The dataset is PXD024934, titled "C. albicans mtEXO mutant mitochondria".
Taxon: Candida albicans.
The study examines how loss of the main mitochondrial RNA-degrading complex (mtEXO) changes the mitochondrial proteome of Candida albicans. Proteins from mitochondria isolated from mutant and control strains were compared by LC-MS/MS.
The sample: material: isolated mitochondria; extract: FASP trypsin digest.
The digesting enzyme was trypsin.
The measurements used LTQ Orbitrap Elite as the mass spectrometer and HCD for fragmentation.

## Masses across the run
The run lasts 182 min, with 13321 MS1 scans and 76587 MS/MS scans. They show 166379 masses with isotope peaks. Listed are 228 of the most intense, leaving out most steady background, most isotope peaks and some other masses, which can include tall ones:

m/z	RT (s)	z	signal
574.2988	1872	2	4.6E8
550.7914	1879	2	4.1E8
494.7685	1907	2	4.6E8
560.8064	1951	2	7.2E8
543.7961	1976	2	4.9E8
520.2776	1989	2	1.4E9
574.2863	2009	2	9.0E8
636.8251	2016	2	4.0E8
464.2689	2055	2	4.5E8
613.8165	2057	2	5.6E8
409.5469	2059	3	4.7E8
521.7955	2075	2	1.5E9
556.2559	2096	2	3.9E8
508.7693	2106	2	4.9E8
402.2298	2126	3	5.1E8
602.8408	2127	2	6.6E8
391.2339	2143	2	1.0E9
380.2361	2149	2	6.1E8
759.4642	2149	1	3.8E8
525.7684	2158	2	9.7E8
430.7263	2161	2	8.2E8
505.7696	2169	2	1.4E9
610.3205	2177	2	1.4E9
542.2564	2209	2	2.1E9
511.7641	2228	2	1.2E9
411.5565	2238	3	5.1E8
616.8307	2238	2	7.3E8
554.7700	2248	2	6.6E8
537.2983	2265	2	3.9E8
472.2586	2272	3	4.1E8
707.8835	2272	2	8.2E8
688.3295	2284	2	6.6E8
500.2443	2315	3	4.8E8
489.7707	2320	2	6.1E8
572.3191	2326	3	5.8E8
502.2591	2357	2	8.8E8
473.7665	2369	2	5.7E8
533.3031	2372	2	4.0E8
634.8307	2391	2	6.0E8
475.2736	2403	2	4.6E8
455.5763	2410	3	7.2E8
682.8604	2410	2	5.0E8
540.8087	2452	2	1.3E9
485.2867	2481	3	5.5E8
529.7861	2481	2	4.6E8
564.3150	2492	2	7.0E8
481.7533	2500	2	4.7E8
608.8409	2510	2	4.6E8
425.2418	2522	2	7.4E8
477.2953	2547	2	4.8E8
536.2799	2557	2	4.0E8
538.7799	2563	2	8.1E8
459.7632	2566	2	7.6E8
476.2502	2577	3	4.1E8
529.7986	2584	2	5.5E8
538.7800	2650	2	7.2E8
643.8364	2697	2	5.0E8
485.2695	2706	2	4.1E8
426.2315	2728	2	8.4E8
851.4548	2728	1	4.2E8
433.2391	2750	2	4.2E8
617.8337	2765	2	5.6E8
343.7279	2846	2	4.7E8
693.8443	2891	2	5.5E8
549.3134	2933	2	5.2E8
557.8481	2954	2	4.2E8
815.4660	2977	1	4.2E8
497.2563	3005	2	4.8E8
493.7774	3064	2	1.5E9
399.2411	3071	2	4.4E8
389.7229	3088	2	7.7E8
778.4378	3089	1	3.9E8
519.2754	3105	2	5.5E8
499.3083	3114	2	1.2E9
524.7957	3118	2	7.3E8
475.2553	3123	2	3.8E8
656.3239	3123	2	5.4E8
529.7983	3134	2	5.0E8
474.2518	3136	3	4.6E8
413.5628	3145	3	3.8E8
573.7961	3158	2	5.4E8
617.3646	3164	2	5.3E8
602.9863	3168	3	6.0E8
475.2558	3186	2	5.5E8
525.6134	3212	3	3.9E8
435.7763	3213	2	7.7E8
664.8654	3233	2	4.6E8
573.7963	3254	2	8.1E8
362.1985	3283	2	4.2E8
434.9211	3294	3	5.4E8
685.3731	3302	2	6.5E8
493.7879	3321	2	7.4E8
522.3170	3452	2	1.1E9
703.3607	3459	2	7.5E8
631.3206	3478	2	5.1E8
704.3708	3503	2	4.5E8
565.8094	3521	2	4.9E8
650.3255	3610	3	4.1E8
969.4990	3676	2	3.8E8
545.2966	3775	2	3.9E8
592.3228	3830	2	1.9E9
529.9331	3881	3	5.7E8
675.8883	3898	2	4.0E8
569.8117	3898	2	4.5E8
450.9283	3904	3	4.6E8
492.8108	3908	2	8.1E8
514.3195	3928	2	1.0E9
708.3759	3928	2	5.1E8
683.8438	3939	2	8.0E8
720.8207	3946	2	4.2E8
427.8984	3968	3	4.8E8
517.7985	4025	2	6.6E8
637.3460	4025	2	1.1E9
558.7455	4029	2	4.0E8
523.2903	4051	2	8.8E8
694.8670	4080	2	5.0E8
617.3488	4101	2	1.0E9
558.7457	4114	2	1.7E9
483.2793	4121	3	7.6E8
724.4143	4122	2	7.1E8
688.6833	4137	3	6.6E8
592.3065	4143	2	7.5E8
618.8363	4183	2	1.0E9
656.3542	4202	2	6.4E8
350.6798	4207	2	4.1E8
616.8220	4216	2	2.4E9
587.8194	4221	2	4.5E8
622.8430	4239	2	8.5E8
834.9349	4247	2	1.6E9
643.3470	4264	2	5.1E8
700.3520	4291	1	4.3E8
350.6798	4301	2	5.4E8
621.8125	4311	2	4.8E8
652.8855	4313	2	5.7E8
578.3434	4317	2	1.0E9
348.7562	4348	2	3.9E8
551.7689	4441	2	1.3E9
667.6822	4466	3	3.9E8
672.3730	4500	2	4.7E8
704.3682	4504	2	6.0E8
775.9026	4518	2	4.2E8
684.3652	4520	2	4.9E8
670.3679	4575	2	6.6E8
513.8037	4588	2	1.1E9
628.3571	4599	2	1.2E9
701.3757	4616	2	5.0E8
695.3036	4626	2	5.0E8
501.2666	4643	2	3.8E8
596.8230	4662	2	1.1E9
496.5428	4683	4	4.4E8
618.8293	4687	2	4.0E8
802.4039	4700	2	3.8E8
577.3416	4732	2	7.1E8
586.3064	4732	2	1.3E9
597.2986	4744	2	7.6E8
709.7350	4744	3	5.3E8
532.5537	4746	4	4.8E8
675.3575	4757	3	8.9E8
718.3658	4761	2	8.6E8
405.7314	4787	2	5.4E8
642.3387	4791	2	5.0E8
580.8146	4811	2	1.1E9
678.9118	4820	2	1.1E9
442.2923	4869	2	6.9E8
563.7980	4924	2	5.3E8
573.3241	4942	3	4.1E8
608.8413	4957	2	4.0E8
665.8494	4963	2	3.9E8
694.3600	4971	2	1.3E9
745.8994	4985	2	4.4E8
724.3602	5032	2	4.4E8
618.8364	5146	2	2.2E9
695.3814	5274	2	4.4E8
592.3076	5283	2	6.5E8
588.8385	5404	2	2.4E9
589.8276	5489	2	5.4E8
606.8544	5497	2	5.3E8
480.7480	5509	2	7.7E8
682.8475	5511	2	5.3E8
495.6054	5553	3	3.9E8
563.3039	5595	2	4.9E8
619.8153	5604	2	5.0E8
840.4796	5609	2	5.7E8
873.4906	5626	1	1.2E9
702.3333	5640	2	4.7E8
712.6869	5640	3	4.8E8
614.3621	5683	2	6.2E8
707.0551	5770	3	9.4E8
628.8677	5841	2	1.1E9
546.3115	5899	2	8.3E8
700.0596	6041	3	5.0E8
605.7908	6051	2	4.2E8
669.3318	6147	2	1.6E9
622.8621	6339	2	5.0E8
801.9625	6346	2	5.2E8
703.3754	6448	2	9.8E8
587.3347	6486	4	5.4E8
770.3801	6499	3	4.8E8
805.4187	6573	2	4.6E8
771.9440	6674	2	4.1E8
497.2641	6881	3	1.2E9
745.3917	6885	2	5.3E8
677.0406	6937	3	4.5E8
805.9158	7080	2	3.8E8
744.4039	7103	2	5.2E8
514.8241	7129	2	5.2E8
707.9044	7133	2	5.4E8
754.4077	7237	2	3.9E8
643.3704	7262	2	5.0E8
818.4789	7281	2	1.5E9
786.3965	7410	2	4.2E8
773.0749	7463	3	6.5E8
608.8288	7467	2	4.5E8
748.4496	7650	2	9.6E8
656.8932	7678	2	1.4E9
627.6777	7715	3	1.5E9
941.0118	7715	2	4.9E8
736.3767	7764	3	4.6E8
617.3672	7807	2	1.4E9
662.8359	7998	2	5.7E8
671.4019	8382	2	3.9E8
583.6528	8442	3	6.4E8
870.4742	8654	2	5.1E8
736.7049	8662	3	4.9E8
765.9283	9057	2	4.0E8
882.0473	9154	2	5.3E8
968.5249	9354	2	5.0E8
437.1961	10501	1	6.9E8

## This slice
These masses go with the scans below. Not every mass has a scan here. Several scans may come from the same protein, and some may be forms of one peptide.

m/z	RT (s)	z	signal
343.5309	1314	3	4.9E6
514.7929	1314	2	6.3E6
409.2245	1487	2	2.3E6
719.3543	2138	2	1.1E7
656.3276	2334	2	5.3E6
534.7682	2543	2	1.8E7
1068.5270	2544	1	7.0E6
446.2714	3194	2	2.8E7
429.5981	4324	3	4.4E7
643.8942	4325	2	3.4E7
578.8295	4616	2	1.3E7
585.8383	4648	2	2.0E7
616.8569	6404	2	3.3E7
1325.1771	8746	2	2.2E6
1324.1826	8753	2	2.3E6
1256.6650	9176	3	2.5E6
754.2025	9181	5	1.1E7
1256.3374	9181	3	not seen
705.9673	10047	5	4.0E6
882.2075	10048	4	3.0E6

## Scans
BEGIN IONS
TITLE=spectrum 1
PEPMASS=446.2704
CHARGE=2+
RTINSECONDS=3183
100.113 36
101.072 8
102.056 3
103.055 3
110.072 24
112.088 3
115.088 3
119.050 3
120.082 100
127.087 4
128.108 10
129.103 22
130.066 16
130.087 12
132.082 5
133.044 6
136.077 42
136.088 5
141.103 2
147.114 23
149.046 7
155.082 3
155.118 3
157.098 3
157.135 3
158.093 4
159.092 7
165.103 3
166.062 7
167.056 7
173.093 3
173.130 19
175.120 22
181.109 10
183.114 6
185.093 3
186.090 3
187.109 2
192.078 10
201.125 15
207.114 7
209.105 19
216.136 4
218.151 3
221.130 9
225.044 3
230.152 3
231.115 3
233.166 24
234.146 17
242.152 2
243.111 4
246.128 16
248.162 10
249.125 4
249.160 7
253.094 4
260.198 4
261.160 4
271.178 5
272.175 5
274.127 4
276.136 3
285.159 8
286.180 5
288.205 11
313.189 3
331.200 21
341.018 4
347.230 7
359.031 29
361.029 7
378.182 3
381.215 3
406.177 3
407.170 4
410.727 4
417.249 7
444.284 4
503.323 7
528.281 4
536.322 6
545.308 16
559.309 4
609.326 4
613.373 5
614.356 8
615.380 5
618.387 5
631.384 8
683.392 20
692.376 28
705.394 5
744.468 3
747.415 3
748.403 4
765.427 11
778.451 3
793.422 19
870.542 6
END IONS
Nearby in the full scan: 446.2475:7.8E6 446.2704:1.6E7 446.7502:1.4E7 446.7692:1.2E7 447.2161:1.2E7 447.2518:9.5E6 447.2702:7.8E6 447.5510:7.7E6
What it could be:
* FLQGVVTK (0.90)
Identified fragments: 147.114: y1; 248.162: y2; 347.230: y3; 503.323: y5; 631.384: y6; 744.468: y7; 261.160: b2; 545.308: b5; 129.103: y1-H2O; 130.087: y1-NH3; 230.152: y2-H2O; 613.373: y6-H2O; 614.356: y6-NH3; 528.281: b5-NH3; 233.166: a2; 285.159: int. QGV; 101.072: immonium Q; 120.082: immonium F

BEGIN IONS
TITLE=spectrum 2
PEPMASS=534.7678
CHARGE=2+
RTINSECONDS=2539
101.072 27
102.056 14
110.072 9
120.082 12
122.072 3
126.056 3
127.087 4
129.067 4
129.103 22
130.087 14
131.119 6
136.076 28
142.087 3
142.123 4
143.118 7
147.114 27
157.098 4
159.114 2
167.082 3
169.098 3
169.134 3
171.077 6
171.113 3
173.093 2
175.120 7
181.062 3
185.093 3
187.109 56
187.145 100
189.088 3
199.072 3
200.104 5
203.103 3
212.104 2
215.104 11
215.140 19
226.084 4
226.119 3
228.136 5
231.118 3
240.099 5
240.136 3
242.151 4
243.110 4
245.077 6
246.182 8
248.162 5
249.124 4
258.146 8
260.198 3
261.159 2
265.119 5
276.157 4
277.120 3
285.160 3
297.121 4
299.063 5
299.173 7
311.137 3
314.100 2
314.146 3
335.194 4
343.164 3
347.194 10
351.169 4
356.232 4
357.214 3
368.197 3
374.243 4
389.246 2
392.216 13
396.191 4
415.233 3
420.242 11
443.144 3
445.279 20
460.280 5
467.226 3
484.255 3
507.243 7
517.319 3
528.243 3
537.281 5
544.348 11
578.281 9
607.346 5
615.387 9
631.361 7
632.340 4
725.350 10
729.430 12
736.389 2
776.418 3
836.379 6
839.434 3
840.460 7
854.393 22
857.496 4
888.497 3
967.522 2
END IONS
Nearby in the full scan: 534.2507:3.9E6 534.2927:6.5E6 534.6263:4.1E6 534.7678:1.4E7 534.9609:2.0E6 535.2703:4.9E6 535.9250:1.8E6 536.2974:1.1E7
What it could be:
* TIEFADGSTK (0.99)
Identified fragments: 147.114: y1; 248.162: y2; 335.194: y3; 392.216: y4; 507.243: y5; 578.281: y6; 725.350: y7; 854.393: y8; 215.140: b2; 129.103: y1-H2O; 130.087: y1-NH3; 836.379: y8-H2O; 187.145: a2; 102.056: immonium E; 120.082: immonium F

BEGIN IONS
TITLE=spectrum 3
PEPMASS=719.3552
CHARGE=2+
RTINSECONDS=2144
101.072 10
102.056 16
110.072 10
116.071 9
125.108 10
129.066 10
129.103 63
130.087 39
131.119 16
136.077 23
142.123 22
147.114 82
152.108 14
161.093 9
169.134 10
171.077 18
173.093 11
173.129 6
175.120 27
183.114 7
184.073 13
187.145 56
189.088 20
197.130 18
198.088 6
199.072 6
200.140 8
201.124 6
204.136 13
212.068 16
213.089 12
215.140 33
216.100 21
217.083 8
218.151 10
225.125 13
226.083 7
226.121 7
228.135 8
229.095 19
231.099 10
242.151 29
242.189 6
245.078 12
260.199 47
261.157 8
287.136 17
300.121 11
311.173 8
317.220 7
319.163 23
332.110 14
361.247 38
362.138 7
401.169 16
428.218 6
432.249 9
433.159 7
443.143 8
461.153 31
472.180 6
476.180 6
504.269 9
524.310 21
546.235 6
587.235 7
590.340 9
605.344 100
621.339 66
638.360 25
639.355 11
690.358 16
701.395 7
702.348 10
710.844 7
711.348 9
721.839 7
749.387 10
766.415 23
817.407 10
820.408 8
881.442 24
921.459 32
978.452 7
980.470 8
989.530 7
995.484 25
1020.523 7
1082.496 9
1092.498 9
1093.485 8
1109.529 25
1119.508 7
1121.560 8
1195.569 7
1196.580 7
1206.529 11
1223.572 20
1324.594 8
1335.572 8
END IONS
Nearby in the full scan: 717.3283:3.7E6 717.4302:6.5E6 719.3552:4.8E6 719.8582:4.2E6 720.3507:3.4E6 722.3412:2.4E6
What it could be:
* LTNNNDQNYTIK (0.99)
Identified fragments: 147.114: y1; 260.199: y2; 361.247: y3; 524.310: y4; 638.360: y5; 766.415: y6; 881.442: y7; 995.484: y8; 1109.529: y9; 1223.572: y10; 215.140: b2; 129.103: y1-H2O; 130.087: y1-NH3; 242.189: y2-H2O; 749.387: y6-NH3; 978.452: y8-NH3; 1092.498: y9-NH3; 197.130: b2-H2O; 311.173: b3-H2O; 187.145: a2; 710.844: p-NH3++; 472.180: int. NNDQ; 101.072: immonium Q; 136.077: immonium Y; 711.348: p-NH3++ isotope

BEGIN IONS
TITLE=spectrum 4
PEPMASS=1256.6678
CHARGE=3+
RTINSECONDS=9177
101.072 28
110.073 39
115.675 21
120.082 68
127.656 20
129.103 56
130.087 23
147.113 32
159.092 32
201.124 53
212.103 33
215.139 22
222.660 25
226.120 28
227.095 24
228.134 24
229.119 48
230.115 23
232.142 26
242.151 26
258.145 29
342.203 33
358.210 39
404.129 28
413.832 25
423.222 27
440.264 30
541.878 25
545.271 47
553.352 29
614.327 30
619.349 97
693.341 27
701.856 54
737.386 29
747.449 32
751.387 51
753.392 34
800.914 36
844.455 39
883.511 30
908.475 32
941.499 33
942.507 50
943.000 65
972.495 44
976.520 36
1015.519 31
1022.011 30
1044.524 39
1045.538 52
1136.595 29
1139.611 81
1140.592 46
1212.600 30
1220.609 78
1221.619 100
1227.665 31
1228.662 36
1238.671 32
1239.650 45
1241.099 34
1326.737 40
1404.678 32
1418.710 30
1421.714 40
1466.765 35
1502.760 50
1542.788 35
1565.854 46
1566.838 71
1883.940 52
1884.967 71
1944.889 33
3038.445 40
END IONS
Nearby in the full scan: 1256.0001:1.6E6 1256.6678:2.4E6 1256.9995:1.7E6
What it could be:
* LKDHHNVIC[+57.0215]LGDVVASGANSIVDLVYTQKPVFEK via the M+2 peak (0.90)
Identified fragments: 147.113: y1; 423.222: y3; 619.349: y5; 747.449: y6; 1139.611: y9; 1238.671: y10; 1466.765: y12; 1565.854: y13; 844.455: b7; 701.856: b12++; 751.387: b13++; 800.914: b14++; 908.475: b17++; 1044.524: b20++; 129.103: y1-H2O; 130.087: y1-NH3; 258.145: y2-H2O; 1502.760: y28-NH3++; 693.341: b12-NH3++; 358.210: int. TQK; 101.072: immonium Q; 110.073: immonium H; 120.082: immonium F

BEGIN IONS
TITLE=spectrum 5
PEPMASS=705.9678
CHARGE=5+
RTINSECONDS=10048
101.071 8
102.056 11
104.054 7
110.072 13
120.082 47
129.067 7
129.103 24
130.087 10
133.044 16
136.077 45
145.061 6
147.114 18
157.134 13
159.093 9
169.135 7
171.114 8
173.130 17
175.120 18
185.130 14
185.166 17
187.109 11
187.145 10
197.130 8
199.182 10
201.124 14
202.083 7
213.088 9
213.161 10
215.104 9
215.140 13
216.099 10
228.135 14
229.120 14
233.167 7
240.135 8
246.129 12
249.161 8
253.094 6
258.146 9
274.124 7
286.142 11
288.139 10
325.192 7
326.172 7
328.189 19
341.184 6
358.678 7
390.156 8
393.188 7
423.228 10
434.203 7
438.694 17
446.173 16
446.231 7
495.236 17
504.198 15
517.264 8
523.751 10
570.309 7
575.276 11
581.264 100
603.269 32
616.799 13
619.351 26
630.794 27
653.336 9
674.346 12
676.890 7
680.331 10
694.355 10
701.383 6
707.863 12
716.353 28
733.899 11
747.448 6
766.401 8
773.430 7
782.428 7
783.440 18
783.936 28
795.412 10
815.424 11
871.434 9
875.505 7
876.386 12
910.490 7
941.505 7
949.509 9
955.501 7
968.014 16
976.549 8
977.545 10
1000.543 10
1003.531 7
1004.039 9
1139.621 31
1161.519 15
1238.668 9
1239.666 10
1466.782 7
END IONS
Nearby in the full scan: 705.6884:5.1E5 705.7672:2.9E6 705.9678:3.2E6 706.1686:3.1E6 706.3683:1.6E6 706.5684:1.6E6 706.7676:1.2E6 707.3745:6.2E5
What it could be:
* DHHNVIC[+57.0215]LGDVVASGANSIVDLVYTQKPVFEK via the M+1 peak (0.95)
Identified fragments: 147.114: y1; 423.228: y3; 619.351: y5; 747.448: y6; 875.505: y7; 976.549: y8; 1139.621: y9; 570.309: y9++; 1238.668: y10; 1466.782: y12; 733.899: y12++; 783.440: y13++; 253.094: b2; 390.156: b3; 504.198: b4; 603.269: b5; 716.353: b6; 358.678: b6++; 876.386: b7; 438.694: b7++; 495.236: b8++; 523.751: b9++; 1161.519: b10; 581.264: b10++; 630.794: b11++; 680.331: b12++; 129.103: y1-H2O; 130.087: y1-NH3; 258.146: y2-H2O; 575.276: a5; 129.067: int. GA; 145.061: int. SG; 169.135: int. PV-CO; 171.114: int. LG; 173.130: int. SI-CO; 185.166: int. VI-CO; 187.109: int. DV-CO; 197.130: int. PV; 201.124: int. SI; 202.083: int. NS; 213.161: int. VI; 215.104: int. DV; 216.099: int. ASG; 229.120: int. DL; 246.129: int. IC[+57.0215]-CO; 274.124: int. IC[+57.0215]; 286.142: int. LGD; 328.189: int. IVD; 446.173: int. C[+57.0215]LGD; 101.071: immonium Q; 102.056: immonium E; 110.072: immonium H; 120.082: immonium F; 133.044: immonium C(cam); 136.077: immonium Y; 783.936: y13++ isotope; 977.545: y8 isotope; 1239.666: y10 isotope

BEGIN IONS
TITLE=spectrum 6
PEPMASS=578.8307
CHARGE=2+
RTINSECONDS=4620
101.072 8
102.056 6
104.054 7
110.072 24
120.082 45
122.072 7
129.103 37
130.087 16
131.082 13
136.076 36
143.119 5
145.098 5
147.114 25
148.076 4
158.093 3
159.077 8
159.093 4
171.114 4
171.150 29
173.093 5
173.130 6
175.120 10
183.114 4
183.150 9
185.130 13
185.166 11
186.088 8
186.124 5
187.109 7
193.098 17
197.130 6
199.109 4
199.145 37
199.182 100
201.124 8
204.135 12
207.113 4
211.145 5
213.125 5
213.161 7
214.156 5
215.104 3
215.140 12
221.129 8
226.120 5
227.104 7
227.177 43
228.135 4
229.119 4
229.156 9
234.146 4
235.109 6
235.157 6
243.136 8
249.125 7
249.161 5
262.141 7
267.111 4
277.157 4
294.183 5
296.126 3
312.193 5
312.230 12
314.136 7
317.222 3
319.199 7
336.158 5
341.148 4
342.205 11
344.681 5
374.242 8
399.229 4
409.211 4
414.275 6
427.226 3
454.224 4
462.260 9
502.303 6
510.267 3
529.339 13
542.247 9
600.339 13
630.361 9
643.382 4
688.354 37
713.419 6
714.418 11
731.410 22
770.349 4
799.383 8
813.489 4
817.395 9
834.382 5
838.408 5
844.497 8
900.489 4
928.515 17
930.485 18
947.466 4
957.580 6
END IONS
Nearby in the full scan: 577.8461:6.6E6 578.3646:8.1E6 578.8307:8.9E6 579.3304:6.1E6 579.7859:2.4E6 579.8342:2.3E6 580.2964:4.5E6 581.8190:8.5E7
What it could be:
* LLIEPESIDK (0.99)
Identified fragments: 147.114: y1; 262.141: y2; 462.260: y4; 688.354: y6; 344.681: y6++; 817.395: y7; 930.485: y8; 227.177: b2; 129.103: y1-H2O; 130.087: y1-NH3; 799.383: y7-H2O; 199.182: a2; 296.126: int. PES-H2O; 314.136: int. PES; 542.247: int. PESID; 102.056: immonium E
Further peaks fit a co-eluting peptide: LIDVANPITAK (2+, m/z 577.85): 319.199: y3; 342.205: b3; 529.339: y5; 643.382: y6; 714.418: y7; 813.489: y8; 928.515: y9

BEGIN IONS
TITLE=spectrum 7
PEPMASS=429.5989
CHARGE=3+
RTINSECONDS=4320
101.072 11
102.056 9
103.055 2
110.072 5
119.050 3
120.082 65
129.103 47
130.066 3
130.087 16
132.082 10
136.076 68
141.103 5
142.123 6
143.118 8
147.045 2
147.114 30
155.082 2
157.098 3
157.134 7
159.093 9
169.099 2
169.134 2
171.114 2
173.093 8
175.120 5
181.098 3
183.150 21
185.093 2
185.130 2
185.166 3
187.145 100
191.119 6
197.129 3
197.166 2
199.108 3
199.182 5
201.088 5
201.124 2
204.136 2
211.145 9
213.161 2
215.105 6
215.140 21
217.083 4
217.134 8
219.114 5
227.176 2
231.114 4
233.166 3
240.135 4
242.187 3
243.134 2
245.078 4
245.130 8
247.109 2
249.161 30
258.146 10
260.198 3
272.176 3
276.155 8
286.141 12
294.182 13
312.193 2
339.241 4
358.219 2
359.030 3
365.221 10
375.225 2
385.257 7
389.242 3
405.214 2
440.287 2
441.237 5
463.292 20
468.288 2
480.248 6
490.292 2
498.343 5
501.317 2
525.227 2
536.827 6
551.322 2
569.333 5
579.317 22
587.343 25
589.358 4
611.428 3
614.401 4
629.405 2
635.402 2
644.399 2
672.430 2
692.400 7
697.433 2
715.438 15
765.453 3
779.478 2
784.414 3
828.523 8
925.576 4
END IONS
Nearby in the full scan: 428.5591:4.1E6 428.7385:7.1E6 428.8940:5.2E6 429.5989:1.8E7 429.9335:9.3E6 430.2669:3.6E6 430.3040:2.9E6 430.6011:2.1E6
What it could be:
* TIFPIKPTIEK (0.99)
Identified fragments: 147.114: y1; 276.155: y2; 389.242: y3; 490.292: y4; 587.343: y5; 715.438: y6; 358.219: y6++; 828.523: y7; 925.576: y8; 463.292: y8++; 536.827: y9++; 215.140: b2; 129.103: y1-H2O; 130.087: y1-NH3; 258.146: y2-H2O; 569.333: y5-H2O; 697.433: y6-H2O; 197.129: b2-H2O; 187.145: a2; 171.114: int. PT-CO; 181.098: int. PT-H2O; 183.150: int. PI-CO; 199.108: int. PT; 211.145: int. PI; 217.134: int. FP-CO; 242.187: int. IK; 243.134: int. IE; 245.130: int. FP; 294.182: int. PTI-H2O; 312.193: int. PTI; 339.241: int. PIK; 440.287: int. IKPT; 441.237: int. PTIE; 102.056: immonium E; 120.082: immonium F

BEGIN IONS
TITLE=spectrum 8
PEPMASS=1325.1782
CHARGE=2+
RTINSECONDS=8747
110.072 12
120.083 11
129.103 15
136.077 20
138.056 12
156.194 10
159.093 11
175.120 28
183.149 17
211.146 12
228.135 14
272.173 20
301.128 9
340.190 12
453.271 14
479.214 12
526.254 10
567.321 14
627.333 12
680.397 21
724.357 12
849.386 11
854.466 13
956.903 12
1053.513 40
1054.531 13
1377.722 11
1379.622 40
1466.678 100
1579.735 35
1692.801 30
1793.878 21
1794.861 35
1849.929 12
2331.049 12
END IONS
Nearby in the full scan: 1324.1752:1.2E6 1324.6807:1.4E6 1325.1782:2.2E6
What it could be:
* SSPIELNITLISPNDSGYFNAAAPR via the M+2 peak (0.90)
Identified fragments: 175.120: y1; 272.173: y2; 1053.513: y10; 1379.622: y13; 1466.678: y14; 1579.735: y15; 1692.801: y16; 1793.878: y17; 627.333: b6; 854.466: b8; 724.357: b7-NH3; 183.149: int. PI-CO; 211.146: int. PI; 228.135: int. LN; 453.271: int. PIEL; 680.397: int. PIELNI; 120.083: immonium F; 136.077: immonium Y

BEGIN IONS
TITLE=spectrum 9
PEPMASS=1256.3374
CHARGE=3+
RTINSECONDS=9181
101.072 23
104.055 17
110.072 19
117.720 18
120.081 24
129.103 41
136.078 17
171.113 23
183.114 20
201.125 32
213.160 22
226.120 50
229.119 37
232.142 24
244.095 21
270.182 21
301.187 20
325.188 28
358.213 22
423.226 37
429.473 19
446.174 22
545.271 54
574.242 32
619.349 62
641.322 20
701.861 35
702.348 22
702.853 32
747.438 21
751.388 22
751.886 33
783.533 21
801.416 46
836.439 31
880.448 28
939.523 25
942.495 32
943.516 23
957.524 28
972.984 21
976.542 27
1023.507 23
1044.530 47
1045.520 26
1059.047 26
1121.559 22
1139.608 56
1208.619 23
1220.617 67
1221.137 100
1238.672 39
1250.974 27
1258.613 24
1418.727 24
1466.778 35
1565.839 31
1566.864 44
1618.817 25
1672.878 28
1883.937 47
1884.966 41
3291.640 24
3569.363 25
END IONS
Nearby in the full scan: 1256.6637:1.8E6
What it could be:
* LKDHHNVIC[+57.0215]LGDVVASGANSIVDLVYTQKPVFEK via the M+1 peak (0.85)
Identified fragments: 423.226: y3; 619.349: y5; 747.438: y6; 976.542: y8; 1139.608: y9; 1238.672: y10; 1466.778: y12; 1565.839: y13; 957.524: b8; 701.861: b12++; 751.388: b13++; 836.439: b15++; 1044.530: b20++; 129.103: y1-H2O; 939.523: b8-H2O; 270.182: int. VVA; 101.072: immonium Q; 110.072: immonium H; 120.081: immonium F; 136.078: immonium Y; 751.886: b13++ isotope

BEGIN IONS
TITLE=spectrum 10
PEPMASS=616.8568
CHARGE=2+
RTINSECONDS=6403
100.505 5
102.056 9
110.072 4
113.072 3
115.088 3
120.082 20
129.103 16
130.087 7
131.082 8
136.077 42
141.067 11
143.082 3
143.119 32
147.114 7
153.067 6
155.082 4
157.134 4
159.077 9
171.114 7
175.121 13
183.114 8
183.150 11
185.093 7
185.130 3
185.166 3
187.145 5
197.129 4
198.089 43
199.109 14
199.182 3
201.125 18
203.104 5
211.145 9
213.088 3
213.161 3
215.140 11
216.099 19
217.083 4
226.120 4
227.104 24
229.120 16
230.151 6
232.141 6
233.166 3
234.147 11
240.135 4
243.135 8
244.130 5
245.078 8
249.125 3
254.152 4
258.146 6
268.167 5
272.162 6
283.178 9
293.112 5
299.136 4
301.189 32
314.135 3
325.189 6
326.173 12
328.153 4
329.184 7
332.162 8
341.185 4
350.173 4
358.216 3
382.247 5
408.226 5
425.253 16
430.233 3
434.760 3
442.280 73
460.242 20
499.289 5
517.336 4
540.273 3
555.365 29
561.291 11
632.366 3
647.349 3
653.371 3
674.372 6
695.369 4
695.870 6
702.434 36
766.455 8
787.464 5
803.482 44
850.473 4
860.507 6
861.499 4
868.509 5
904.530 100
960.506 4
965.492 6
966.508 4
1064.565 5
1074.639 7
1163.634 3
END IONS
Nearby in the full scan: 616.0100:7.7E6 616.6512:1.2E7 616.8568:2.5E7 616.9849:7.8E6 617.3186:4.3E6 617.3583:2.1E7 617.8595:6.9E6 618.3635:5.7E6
What it could be:
* ASGITTFIPIGR (0.99)
Identified fragments: 175.121: y1; 232.141: y2; 442.280: y4; 555.365: y5; 702.434: y6; 803.482: y7; 904.530: y8; 1074.639: y10; 159.077: b2; 216.099: b3; 329.184: b4; 430.233: b5; 425.253: y4-NH3; 141.067: b2-H2O; 198.089: b3-H2O; 131.082: a2; 301.189: a4; 143.119: int. GI-CO; 171.114: int. GI; 183.150: int. IP-CO; 185.093: int. TT-H2O; 187.145: int. IT-CO; 197.129: int. IT-H2O; 203.104: int. TT; 211.145: int. IP; 215.140: int. IT; 240.135: int. SGI-H2O; 249.125: int. TF; 254.152: int. GIT-H2O; 258.146: int. SGI; 268.167: int. PIG; 272.162: int. GIT; 332.162: int. TTF-H2O; 350.173: int. TTF; 358.216: int. FIP; 120.082: immonium F

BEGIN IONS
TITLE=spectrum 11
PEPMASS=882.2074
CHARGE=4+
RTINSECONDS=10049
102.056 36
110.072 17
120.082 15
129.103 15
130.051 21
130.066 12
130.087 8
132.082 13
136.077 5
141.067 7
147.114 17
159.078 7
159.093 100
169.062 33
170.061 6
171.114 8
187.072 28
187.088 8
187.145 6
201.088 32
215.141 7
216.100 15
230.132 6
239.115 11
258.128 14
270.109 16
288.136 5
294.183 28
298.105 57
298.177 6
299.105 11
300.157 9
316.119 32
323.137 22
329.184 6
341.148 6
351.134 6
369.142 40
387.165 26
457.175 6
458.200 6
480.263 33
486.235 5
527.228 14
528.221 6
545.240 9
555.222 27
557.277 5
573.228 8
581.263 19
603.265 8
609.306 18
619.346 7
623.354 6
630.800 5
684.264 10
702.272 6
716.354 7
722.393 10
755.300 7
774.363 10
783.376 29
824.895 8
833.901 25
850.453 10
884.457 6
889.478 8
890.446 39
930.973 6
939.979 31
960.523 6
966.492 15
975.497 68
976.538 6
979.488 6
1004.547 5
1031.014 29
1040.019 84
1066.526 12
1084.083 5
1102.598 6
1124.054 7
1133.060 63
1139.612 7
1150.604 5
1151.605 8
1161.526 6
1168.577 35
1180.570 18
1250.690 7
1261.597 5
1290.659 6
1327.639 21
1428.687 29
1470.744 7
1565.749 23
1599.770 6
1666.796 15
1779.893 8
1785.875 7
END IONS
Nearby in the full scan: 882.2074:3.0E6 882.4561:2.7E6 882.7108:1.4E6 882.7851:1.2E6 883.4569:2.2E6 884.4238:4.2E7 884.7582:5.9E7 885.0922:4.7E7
What it could be:
* DHHNVIC[+57.0215]LGDVVASGANSIVDLVYTQKPVFEK via the M+1 peak (0.85)
Identified fragments: 147.114: y1; 619.346: y5; 976.538: y8; 1139.612: y9; 1004.547: y18++; 603.265: b5; 716.354: b6; 1161.526: b10; 581.263: b10++; 630.800: b11++; 129.103: y1-H2O; 130.087: y1-NH3; 130.066: y2-NH3++; 480.263: y8-NH3++; 486.235: b8-H2O++; 102.056: immonium E; 110.072: immonium H; 120.082: immonium F; 136.077: immonium Y

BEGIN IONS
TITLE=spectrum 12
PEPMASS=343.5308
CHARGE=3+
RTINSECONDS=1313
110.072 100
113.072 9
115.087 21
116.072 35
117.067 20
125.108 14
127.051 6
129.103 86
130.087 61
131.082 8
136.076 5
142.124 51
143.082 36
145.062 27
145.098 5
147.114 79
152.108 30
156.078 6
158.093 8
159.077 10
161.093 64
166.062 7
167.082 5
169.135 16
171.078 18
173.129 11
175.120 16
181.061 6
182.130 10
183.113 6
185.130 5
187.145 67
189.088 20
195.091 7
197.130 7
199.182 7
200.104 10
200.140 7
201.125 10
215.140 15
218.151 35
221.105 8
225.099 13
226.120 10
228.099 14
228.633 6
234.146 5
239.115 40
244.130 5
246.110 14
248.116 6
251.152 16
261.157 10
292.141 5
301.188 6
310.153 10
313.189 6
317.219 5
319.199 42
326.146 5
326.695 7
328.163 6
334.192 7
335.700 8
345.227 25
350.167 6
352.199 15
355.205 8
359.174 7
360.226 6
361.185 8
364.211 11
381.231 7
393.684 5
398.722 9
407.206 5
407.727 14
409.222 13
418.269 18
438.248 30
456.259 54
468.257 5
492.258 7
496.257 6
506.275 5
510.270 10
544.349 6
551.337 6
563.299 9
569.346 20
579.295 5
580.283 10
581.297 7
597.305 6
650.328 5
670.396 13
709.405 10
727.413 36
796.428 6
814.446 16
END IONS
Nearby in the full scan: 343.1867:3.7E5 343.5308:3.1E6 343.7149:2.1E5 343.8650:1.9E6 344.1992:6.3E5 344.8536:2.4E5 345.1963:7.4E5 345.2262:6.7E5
What it could be:
* LTSGTIHTAK (0.99)
Identified fragments: 147.114: y1; 218.151: y2; 319.199: y3; 456.259: y4; 228.633: y4++; 569.346: y5; 670.396: y6; 335.700: y6++; 727.413: y7; 364.211: y7++; 814.446: y8; 407.727: y8++; 215.140: b2; 129.103: y1-H2O; 130.087: y1-NH3; 200.140: y2-H2O; 201.125: y2-NH3; 301.188: y3-H2O; 438.248: y4-H2O; 551.337: y5-H2O; 326.695: y6-H2O++; 709.405: y7-H2O; 355.205: y7-H2O++; 398.722: y8-H2O++; 197.130: b2-H2O; 187.145: a2; 117.067: int. SG-CO; 127.051: int. SG-H2O; 131.082: int. GT-CO; 145.062: int. SG; 159.077: int. GT; 161.093: int. TS-CO; 171.078: int. TS-H2O; 189.088: int. TS; 221.105: int. HT-H2O; 228.099: int. TSG-H2O; 239.115: int. HT; 246.110: int. TSG; 251.152: int. IH; 292.141: int. HTA-H2O; 310.153: int. HTA; 334.192: int. TIH-H2O; 352.199: int. TIH; 409.222: int. GTIH; 110.072: immonium H

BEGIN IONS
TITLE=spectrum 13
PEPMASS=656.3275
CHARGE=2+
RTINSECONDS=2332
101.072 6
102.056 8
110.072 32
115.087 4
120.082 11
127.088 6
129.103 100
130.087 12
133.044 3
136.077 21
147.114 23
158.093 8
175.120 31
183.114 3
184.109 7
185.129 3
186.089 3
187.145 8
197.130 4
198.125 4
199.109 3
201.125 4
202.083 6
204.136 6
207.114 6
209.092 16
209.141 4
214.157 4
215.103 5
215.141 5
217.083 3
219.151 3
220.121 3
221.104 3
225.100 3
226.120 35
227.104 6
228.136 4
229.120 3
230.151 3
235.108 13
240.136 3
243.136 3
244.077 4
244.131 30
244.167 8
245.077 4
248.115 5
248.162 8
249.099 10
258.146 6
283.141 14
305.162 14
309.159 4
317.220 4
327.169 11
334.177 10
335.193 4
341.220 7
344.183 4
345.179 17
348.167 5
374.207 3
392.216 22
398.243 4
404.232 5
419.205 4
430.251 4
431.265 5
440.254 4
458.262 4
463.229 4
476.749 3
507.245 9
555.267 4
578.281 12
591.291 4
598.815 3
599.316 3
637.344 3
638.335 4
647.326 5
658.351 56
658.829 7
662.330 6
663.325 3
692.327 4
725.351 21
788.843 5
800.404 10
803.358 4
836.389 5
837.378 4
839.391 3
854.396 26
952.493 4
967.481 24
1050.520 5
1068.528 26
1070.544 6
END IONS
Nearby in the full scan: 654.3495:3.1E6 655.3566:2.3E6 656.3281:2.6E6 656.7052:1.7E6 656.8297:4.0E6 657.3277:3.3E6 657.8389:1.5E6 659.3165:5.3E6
Against scan 2, the neutral mass is about 243.12 Da heavier. The peaks in common include scan 2's y1, y2, y3, y4, y5, y6, y7 and y8. Shifted by that mass: that scan's b2 to 458.262 (b4 here).
What it could be:
* DKTIEFADGSTK (0.99)
Identified fragments: 147.114: y1; 248.162: y2; 335.193: y3; 392.216: y4; 507.245: y5; 578.281: y6; 725.351: y7; 854.396: y8; 967.481: y9; 1068.528: y10; 598.815: y11++; 244.131: b2; 345.179: b3; 458.262: b4; 129.103: y1-H2O; 130.087: y1-NH3; 230.151: y2-H2O; 374.207: y4-H2O; 836.389: y8-H2O; 1050.520: y10-H2O; 226.120: b2-H2O; 227.104: b2-NH3; 327.169: b3-H2O; 440.254: b4-H2O; 647.326: p-H2O++; 344.183: int. TIE; 102.056: immonium E; 120.082: immonium F; 599.316: y11++ isotope

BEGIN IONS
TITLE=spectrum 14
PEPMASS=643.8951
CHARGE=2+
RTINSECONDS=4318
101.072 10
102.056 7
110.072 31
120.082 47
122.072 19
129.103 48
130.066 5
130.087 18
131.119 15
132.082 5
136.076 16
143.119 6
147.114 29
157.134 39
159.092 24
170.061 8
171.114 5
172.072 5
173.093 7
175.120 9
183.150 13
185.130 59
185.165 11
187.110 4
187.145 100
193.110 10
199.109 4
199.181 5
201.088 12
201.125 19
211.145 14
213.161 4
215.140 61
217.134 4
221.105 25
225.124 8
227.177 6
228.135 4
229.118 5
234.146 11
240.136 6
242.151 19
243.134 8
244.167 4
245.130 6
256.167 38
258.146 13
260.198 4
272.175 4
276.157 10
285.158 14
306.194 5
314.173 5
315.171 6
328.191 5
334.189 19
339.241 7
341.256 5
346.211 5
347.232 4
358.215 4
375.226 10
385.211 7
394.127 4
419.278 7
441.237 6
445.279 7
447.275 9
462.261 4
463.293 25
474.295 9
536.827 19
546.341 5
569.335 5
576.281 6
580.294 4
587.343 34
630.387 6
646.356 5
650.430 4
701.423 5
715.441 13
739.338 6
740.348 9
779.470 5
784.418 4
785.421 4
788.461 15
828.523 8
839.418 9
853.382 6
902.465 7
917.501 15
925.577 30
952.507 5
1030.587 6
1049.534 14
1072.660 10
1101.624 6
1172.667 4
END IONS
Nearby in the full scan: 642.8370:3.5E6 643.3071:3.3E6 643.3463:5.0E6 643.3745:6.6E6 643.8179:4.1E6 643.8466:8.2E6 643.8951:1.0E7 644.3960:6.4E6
Same neutral mass as scan 7, at another charge and at about the same time. The peaks in common include that scan's y1, y2, y5, y6, y7, y8, y8++ and y9++.
What it could be:
* TIFPIKPTIEK (0.99)
Identified fragments: 147.114: y1; 276.157: y2; 587.343: y5; 715.441: y6; 828.523: y7; 925.577: y8; 463.293: y8++; 536.827: y9++; 215.140: b2; 129.103: y1-H2O; 130.087: y1-NH3; 258.146: y2-H2O; 569.335: y5-H2O; 187.145: a2; 339.241: int. PIK; 358.215: int. IFP; 441.237: int. PTIE; 650.430: int. PIKPTI; 102.056: immonium E; 120.082: immonium F
Further peaks fit a co-eluting peptide: IAALESAGVVVEK (2+, m/z 643.37): 185.130: b2; 256.167: b3; 375.226: y3; 474.295: y4; 630.387: y6; 701.423: y7; 788.461: y8; 917.501: y9; 1030.587: y10; 1101.624: y11; 1172.667: y12

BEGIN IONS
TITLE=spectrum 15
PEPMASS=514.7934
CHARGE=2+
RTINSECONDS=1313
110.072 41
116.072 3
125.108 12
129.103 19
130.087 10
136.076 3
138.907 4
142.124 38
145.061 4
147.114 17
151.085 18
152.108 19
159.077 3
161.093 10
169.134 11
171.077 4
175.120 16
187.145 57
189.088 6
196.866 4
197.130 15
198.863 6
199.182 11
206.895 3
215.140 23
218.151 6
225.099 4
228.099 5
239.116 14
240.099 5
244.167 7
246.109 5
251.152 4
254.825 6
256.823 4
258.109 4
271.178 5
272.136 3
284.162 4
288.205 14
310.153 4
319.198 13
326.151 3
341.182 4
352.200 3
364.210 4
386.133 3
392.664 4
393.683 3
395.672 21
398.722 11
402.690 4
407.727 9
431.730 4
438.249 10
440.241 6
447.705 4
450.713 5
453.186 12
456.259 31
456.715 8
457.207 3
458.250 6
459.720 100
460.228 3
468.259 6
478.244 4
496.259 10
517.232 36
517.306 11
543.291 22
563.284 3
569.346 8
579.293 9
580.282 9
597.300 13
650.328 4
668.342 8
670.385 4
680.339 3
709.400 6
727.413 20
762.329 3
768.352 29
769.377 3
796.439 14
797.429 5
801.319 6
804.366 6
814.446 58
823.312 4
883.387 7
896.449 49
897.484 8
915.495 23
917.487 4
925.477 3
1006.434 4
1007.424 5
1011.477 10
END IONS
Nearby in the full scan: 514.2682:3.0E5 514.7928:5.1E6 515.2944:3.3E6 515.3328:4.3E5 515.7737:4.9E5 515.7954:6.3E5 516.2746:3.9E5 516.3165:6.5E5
The same neutral mass as scan 12, in a different charge state and at about the same time. Recurring here: that scan's y3, y4, y5, y6, y7, y7++, y8 and y8++.
What it could be:
* LTSGTIHTAK (0.99)
Identified fragments: 147.114: y1; 218.151: y2; 319.198: y3; 456.259: y4; 569.346: y5; 670.385: y6; 727.413: y7; 364.210: y7++; 814.446: y8; 407.727: y8++; 915.495: y9; 458.250: y9++; 215.140: b2; 129.103: y1-H2O; 130.087: y1-NH3; 438.249: y4-H2O; 709.400: y7-H2O; 796.439: y8-H2O; 398.722: y8-H2O++; 897.484: y9-H2O; 197.130: b2-H2O; 284.162: b3-H2O; 341.182: b4-H2O; 187.145: a2; 228.099: int. TSG-H2O; 246.109: int. TSG; 310.153: int. HTA; 352.200: int. TIH; 110.072: immonium H

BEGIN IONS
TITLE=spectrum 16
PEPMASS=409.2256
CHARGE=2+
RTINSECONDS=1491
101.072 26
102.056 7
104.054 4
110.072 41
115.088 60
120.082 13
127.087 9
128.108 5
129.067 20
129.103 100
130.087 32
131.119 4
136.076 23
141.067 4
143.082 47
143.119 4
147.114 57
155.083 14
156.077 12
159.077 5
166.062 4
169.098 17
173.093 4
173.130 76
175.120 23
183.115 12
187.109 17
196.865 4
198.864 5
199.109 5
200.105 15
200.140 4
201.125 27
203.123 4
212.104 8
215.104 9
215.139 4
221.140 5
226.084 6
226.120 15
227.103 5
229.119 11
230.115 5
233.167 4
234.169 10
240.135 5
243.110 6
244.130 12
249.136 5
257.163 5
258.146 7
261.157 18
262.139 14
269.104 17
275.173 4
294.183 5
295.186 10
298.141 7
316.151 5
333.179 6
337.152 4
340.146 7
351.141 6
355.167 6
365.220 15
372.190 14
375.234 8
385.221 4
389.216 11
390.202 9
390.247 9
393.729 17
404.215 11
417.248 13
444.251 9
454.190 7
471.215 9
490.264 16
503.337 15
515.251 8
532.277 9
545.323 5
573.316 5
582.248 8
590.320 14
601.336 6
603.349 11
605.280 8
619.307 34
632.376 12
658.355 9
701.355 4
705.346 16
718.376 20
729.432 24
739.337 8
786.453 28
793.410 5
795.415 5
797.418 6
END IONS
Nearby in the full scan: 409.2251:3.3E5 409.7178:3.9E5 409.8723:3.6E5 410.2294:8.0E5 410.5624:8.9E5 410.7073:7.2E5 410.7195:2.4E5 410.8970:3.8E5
What it could be:
* VDLTNQK (0.98)
Identified fragments: 147.114: y1; 275.173: y2; 389.216: y3; 490.264: y4; 603.349: y5; 718.376: y6; 215.104: b2; 129.103: y1-H2O; 130.087: y1-NH3; 257.163: y2-H2O; 258.146: y2-NH3; 372.190: y3-NH3; 701.355: y6-NH3; 187.109: a2; 101.072: immonium Q
Further peaks fit a co-eluting peptide: MHANQLQAADK (3+, m/z 409.54): 262.139: y2; 333.179: y3; 340.146: b3; 404.215: y4; 454.190: b4; 532.277: y5; 582.248: b5

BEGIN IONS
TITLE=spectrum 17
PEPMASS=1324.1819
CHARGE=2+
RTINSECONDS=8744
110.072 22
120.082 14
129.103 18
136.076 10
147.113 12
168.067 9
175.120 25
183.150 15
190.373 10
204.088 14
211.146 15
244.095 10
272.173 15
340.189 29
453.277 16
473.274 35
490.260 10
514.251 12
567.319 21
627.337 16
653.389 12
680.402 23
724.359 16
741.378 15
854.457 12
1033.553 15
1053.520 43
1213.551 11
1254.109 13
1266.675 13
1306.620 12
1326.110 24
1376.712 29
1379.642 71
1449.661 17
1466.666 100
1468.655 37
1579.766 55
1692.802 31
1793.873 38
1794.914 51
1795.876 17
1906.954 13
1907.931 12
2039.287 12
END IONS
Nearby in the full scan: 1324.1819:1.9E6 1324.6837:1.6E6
What it could be:
* SSPIELNITLISPNDSGYFNAAAPR (0.90)
Identified fragments: 175.120: y1; 272.173: y2; 1053.520: y10; 1379.642: y13; 1466.666: y14; 1579.766: y15; 1692.802: y16; 1793.873: y17; 1906.954: y18; 514.251: b5; 627.337: b6; 741.378: b7; 854.457: b8; 1449.661: y14-NH3; 724.359: b7-NH3; 183.150: int. PI-CO; 211.146: int. PI; 340.189: int. PIE; 680.402: int. PIELNI; 120.082: immonium F; 136.076: immonium Y

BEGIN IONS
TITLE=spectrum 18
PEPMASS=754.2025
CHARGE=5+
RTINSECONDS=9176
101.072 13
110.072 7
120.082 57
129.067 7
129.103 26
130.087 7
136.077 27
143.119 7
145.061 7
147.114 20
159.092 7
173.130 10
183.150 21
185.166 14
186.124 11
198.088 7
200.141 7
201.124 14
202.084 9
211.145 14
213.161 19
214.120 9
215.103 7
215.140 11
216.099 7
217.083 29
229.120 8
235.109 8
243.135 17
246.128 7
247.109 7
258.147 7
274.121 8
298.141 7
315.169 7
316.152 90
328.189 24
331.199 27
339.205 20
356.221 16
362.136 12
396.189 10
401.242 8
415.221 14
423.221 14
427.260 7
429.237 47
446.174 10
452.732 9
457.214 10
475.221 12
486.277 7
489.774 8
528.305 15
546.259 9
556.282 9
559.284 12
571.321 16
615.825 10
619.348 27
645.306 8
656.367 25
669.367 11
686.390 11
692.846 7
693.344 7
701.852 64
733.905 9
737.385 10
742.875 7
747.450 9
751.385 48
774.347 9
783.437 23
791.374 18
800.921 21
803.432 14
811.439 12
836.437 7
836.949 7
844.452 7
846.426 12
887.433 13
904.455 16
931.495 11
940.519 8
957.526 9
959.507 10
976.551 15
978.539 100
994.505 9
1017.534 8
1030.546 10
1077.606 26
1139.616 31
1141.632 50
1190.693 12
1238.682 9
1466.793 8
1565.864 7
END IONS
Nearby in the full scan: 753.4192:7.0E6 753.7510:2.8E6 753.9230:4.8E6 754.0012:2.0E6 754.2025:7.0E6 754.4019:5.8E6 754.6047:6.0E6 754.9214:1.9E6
What it could be:
* LKDHHNVIC[+57.0215]LGDVVASGANSIVDLVYTQKPVFEK via the M+1 peak (0.98)
Identified fragments: 147.114: y1; 423.221: y3; 619.348: y5; 747.450: y6; 976.551: y8; 1139.616: y9; 1238.682: y10; 1466.793: y12; 733.905: y12++; 1565.864: y13; 783.437: y13++; 940.519: y16++; 844.452: b7; 957.526: b8; 559.284: b9++; 615.825: b10++; 701.852: b12++; 751.385: b13++; 800.921: b14++; 836.437: b15++; 129.103: y1-H2O; 130.087: y1-NH3; 258.147: y2-H2O; 339.205: b3-H2O; 692.846: b12-H2O++; 693.344: b12-NH3++; 742.875: b13-NH3++; 198.088: int. ASG-H2O; 216.099: int. ASG; 315.169: int. NSI; 328.189: int. IVD; 415.221: int. SIVD; 427.260: int. VDLV; 446.174: int. C[+57.0215]LGD; 486.277: int. VIC[+57.0215]L; 101.072: immonium Q; 110.072: immonium H; 120.082: immonium F; 136.077: immonium Y

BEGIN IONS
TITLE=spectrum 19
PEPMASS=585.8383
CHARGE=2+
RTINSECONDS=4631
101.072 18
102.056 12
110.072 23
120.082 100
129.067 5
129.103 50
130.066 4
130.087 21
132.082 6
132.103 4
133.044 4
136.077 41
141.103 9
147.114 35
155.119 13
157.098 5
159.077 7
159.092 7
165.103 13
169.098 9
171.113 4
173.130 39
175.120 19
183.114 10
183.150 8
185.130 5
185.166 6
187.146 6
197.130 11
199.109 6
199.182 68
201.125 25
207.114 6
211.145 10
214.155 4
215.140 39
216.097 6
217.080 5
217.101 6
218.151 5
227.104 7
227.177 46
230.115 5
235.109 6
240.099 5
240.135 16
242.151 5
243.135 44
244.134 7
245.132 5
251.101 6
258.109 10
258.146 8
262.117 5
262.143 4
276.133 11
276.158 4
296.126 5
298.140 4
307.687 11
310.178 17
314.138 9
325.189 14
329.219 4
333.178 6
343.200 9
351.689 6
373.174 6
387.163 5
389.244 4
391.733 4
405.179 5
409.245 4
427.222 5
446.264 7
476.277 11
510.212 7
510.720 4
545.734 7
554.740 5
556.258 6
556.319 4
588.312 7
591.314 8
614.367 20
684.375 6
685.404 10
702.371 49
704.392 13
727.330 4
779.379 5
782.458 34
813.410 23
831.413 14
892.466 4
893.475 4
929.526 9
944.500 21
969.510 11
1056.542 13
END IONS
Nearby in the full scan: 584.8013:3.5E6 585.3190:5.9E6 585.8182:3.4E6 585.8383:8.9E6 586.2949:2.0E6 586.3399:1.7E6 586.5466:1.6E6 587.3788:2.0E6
What it could be:
* LLIEPESIEK (0.99)
Identified fragments: 147.114: y1; 276.158: y2; 389.244: y3; 476.277: y4; 702.371: y6; 351.689: y6++; 831.413: y7; 944.500: y8; 227.177: b2; 129.103: y1-H2O; 130.087: y1-NH3; 258.146: y2-H2O; 813.410: y7-H2O; 199.182: a2; 296.126: int. PES-H2O; 314.138: int. PES; 427.222: int. PESI; 102.056: immonium E

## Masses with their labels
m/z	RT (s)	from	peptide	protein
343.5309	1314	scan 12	LTSGTIHTAK	AIF
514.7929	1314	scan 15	LTSGTIHTAK	AIF
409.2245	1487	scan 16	VDLTNQK	AIF
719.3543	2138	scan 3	LTNNNDQNYTIK	AIF
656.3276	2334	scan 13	DKTIEFADGSTK	AIF
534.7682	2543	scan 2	TIEFADGSTK	AIF
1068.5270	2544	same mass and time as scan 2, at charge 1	TIEFADGSTK	AIF
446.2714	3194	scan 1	FLQGVVTK	AIF
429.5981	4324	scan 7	TIFPIKPTIEK	AIF
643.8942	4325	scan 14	TIFPIKPTIEK	AIF
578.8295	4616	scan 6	LLIEPESIDK	a variant or close relative of AIF
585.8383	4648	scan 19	LLIEPESIEK	AIF
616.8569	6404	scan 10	ASGITTFIPIGR	AIF
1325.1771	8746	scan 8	SSPIELNITLISPNDSGYFNAAAPR via the M+2 peak	AIF
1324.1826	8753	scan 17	SSPIELNITLISPNDSGYFNAAAPR	AIF
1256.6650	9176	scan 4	LKDHHNVIC[+57.0215]LGDVVASGANSIVDLVYTQKPVFEK via the M+2 peak	AIF
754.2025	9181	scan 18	LKDHHNVIC[+57.0215]LGDVVASGANSIVDLVYTQKPVFEK via the M+1 peak	AIF
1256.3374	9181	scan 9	LKDHHNVIC[+57.0215]LGDVVASGANSIVDLVYTQKPVFEK via the M+1 peak	AIF
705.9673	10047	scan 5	DHHNVIC[+57.0215]LGDVVASGANSIVDLVYTQKPVFEK via the M+1 peak	AIF
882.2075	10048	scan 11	DHHNVIC[+57.0215]LGDVVASGANSIVDLVYTQKPVFEK via the M+1 peak	AIF

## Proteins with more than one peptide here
- Scans 1, 2, 3, 4, 5, 6, 7, 8, 9, 10, 11, 12, 13, 14, 15, 16, 17, 18 and 19: 13 peptides of Mitochondrial apoptosis inducing factor (AIF, A0A3G6VF54) or of its close relatives.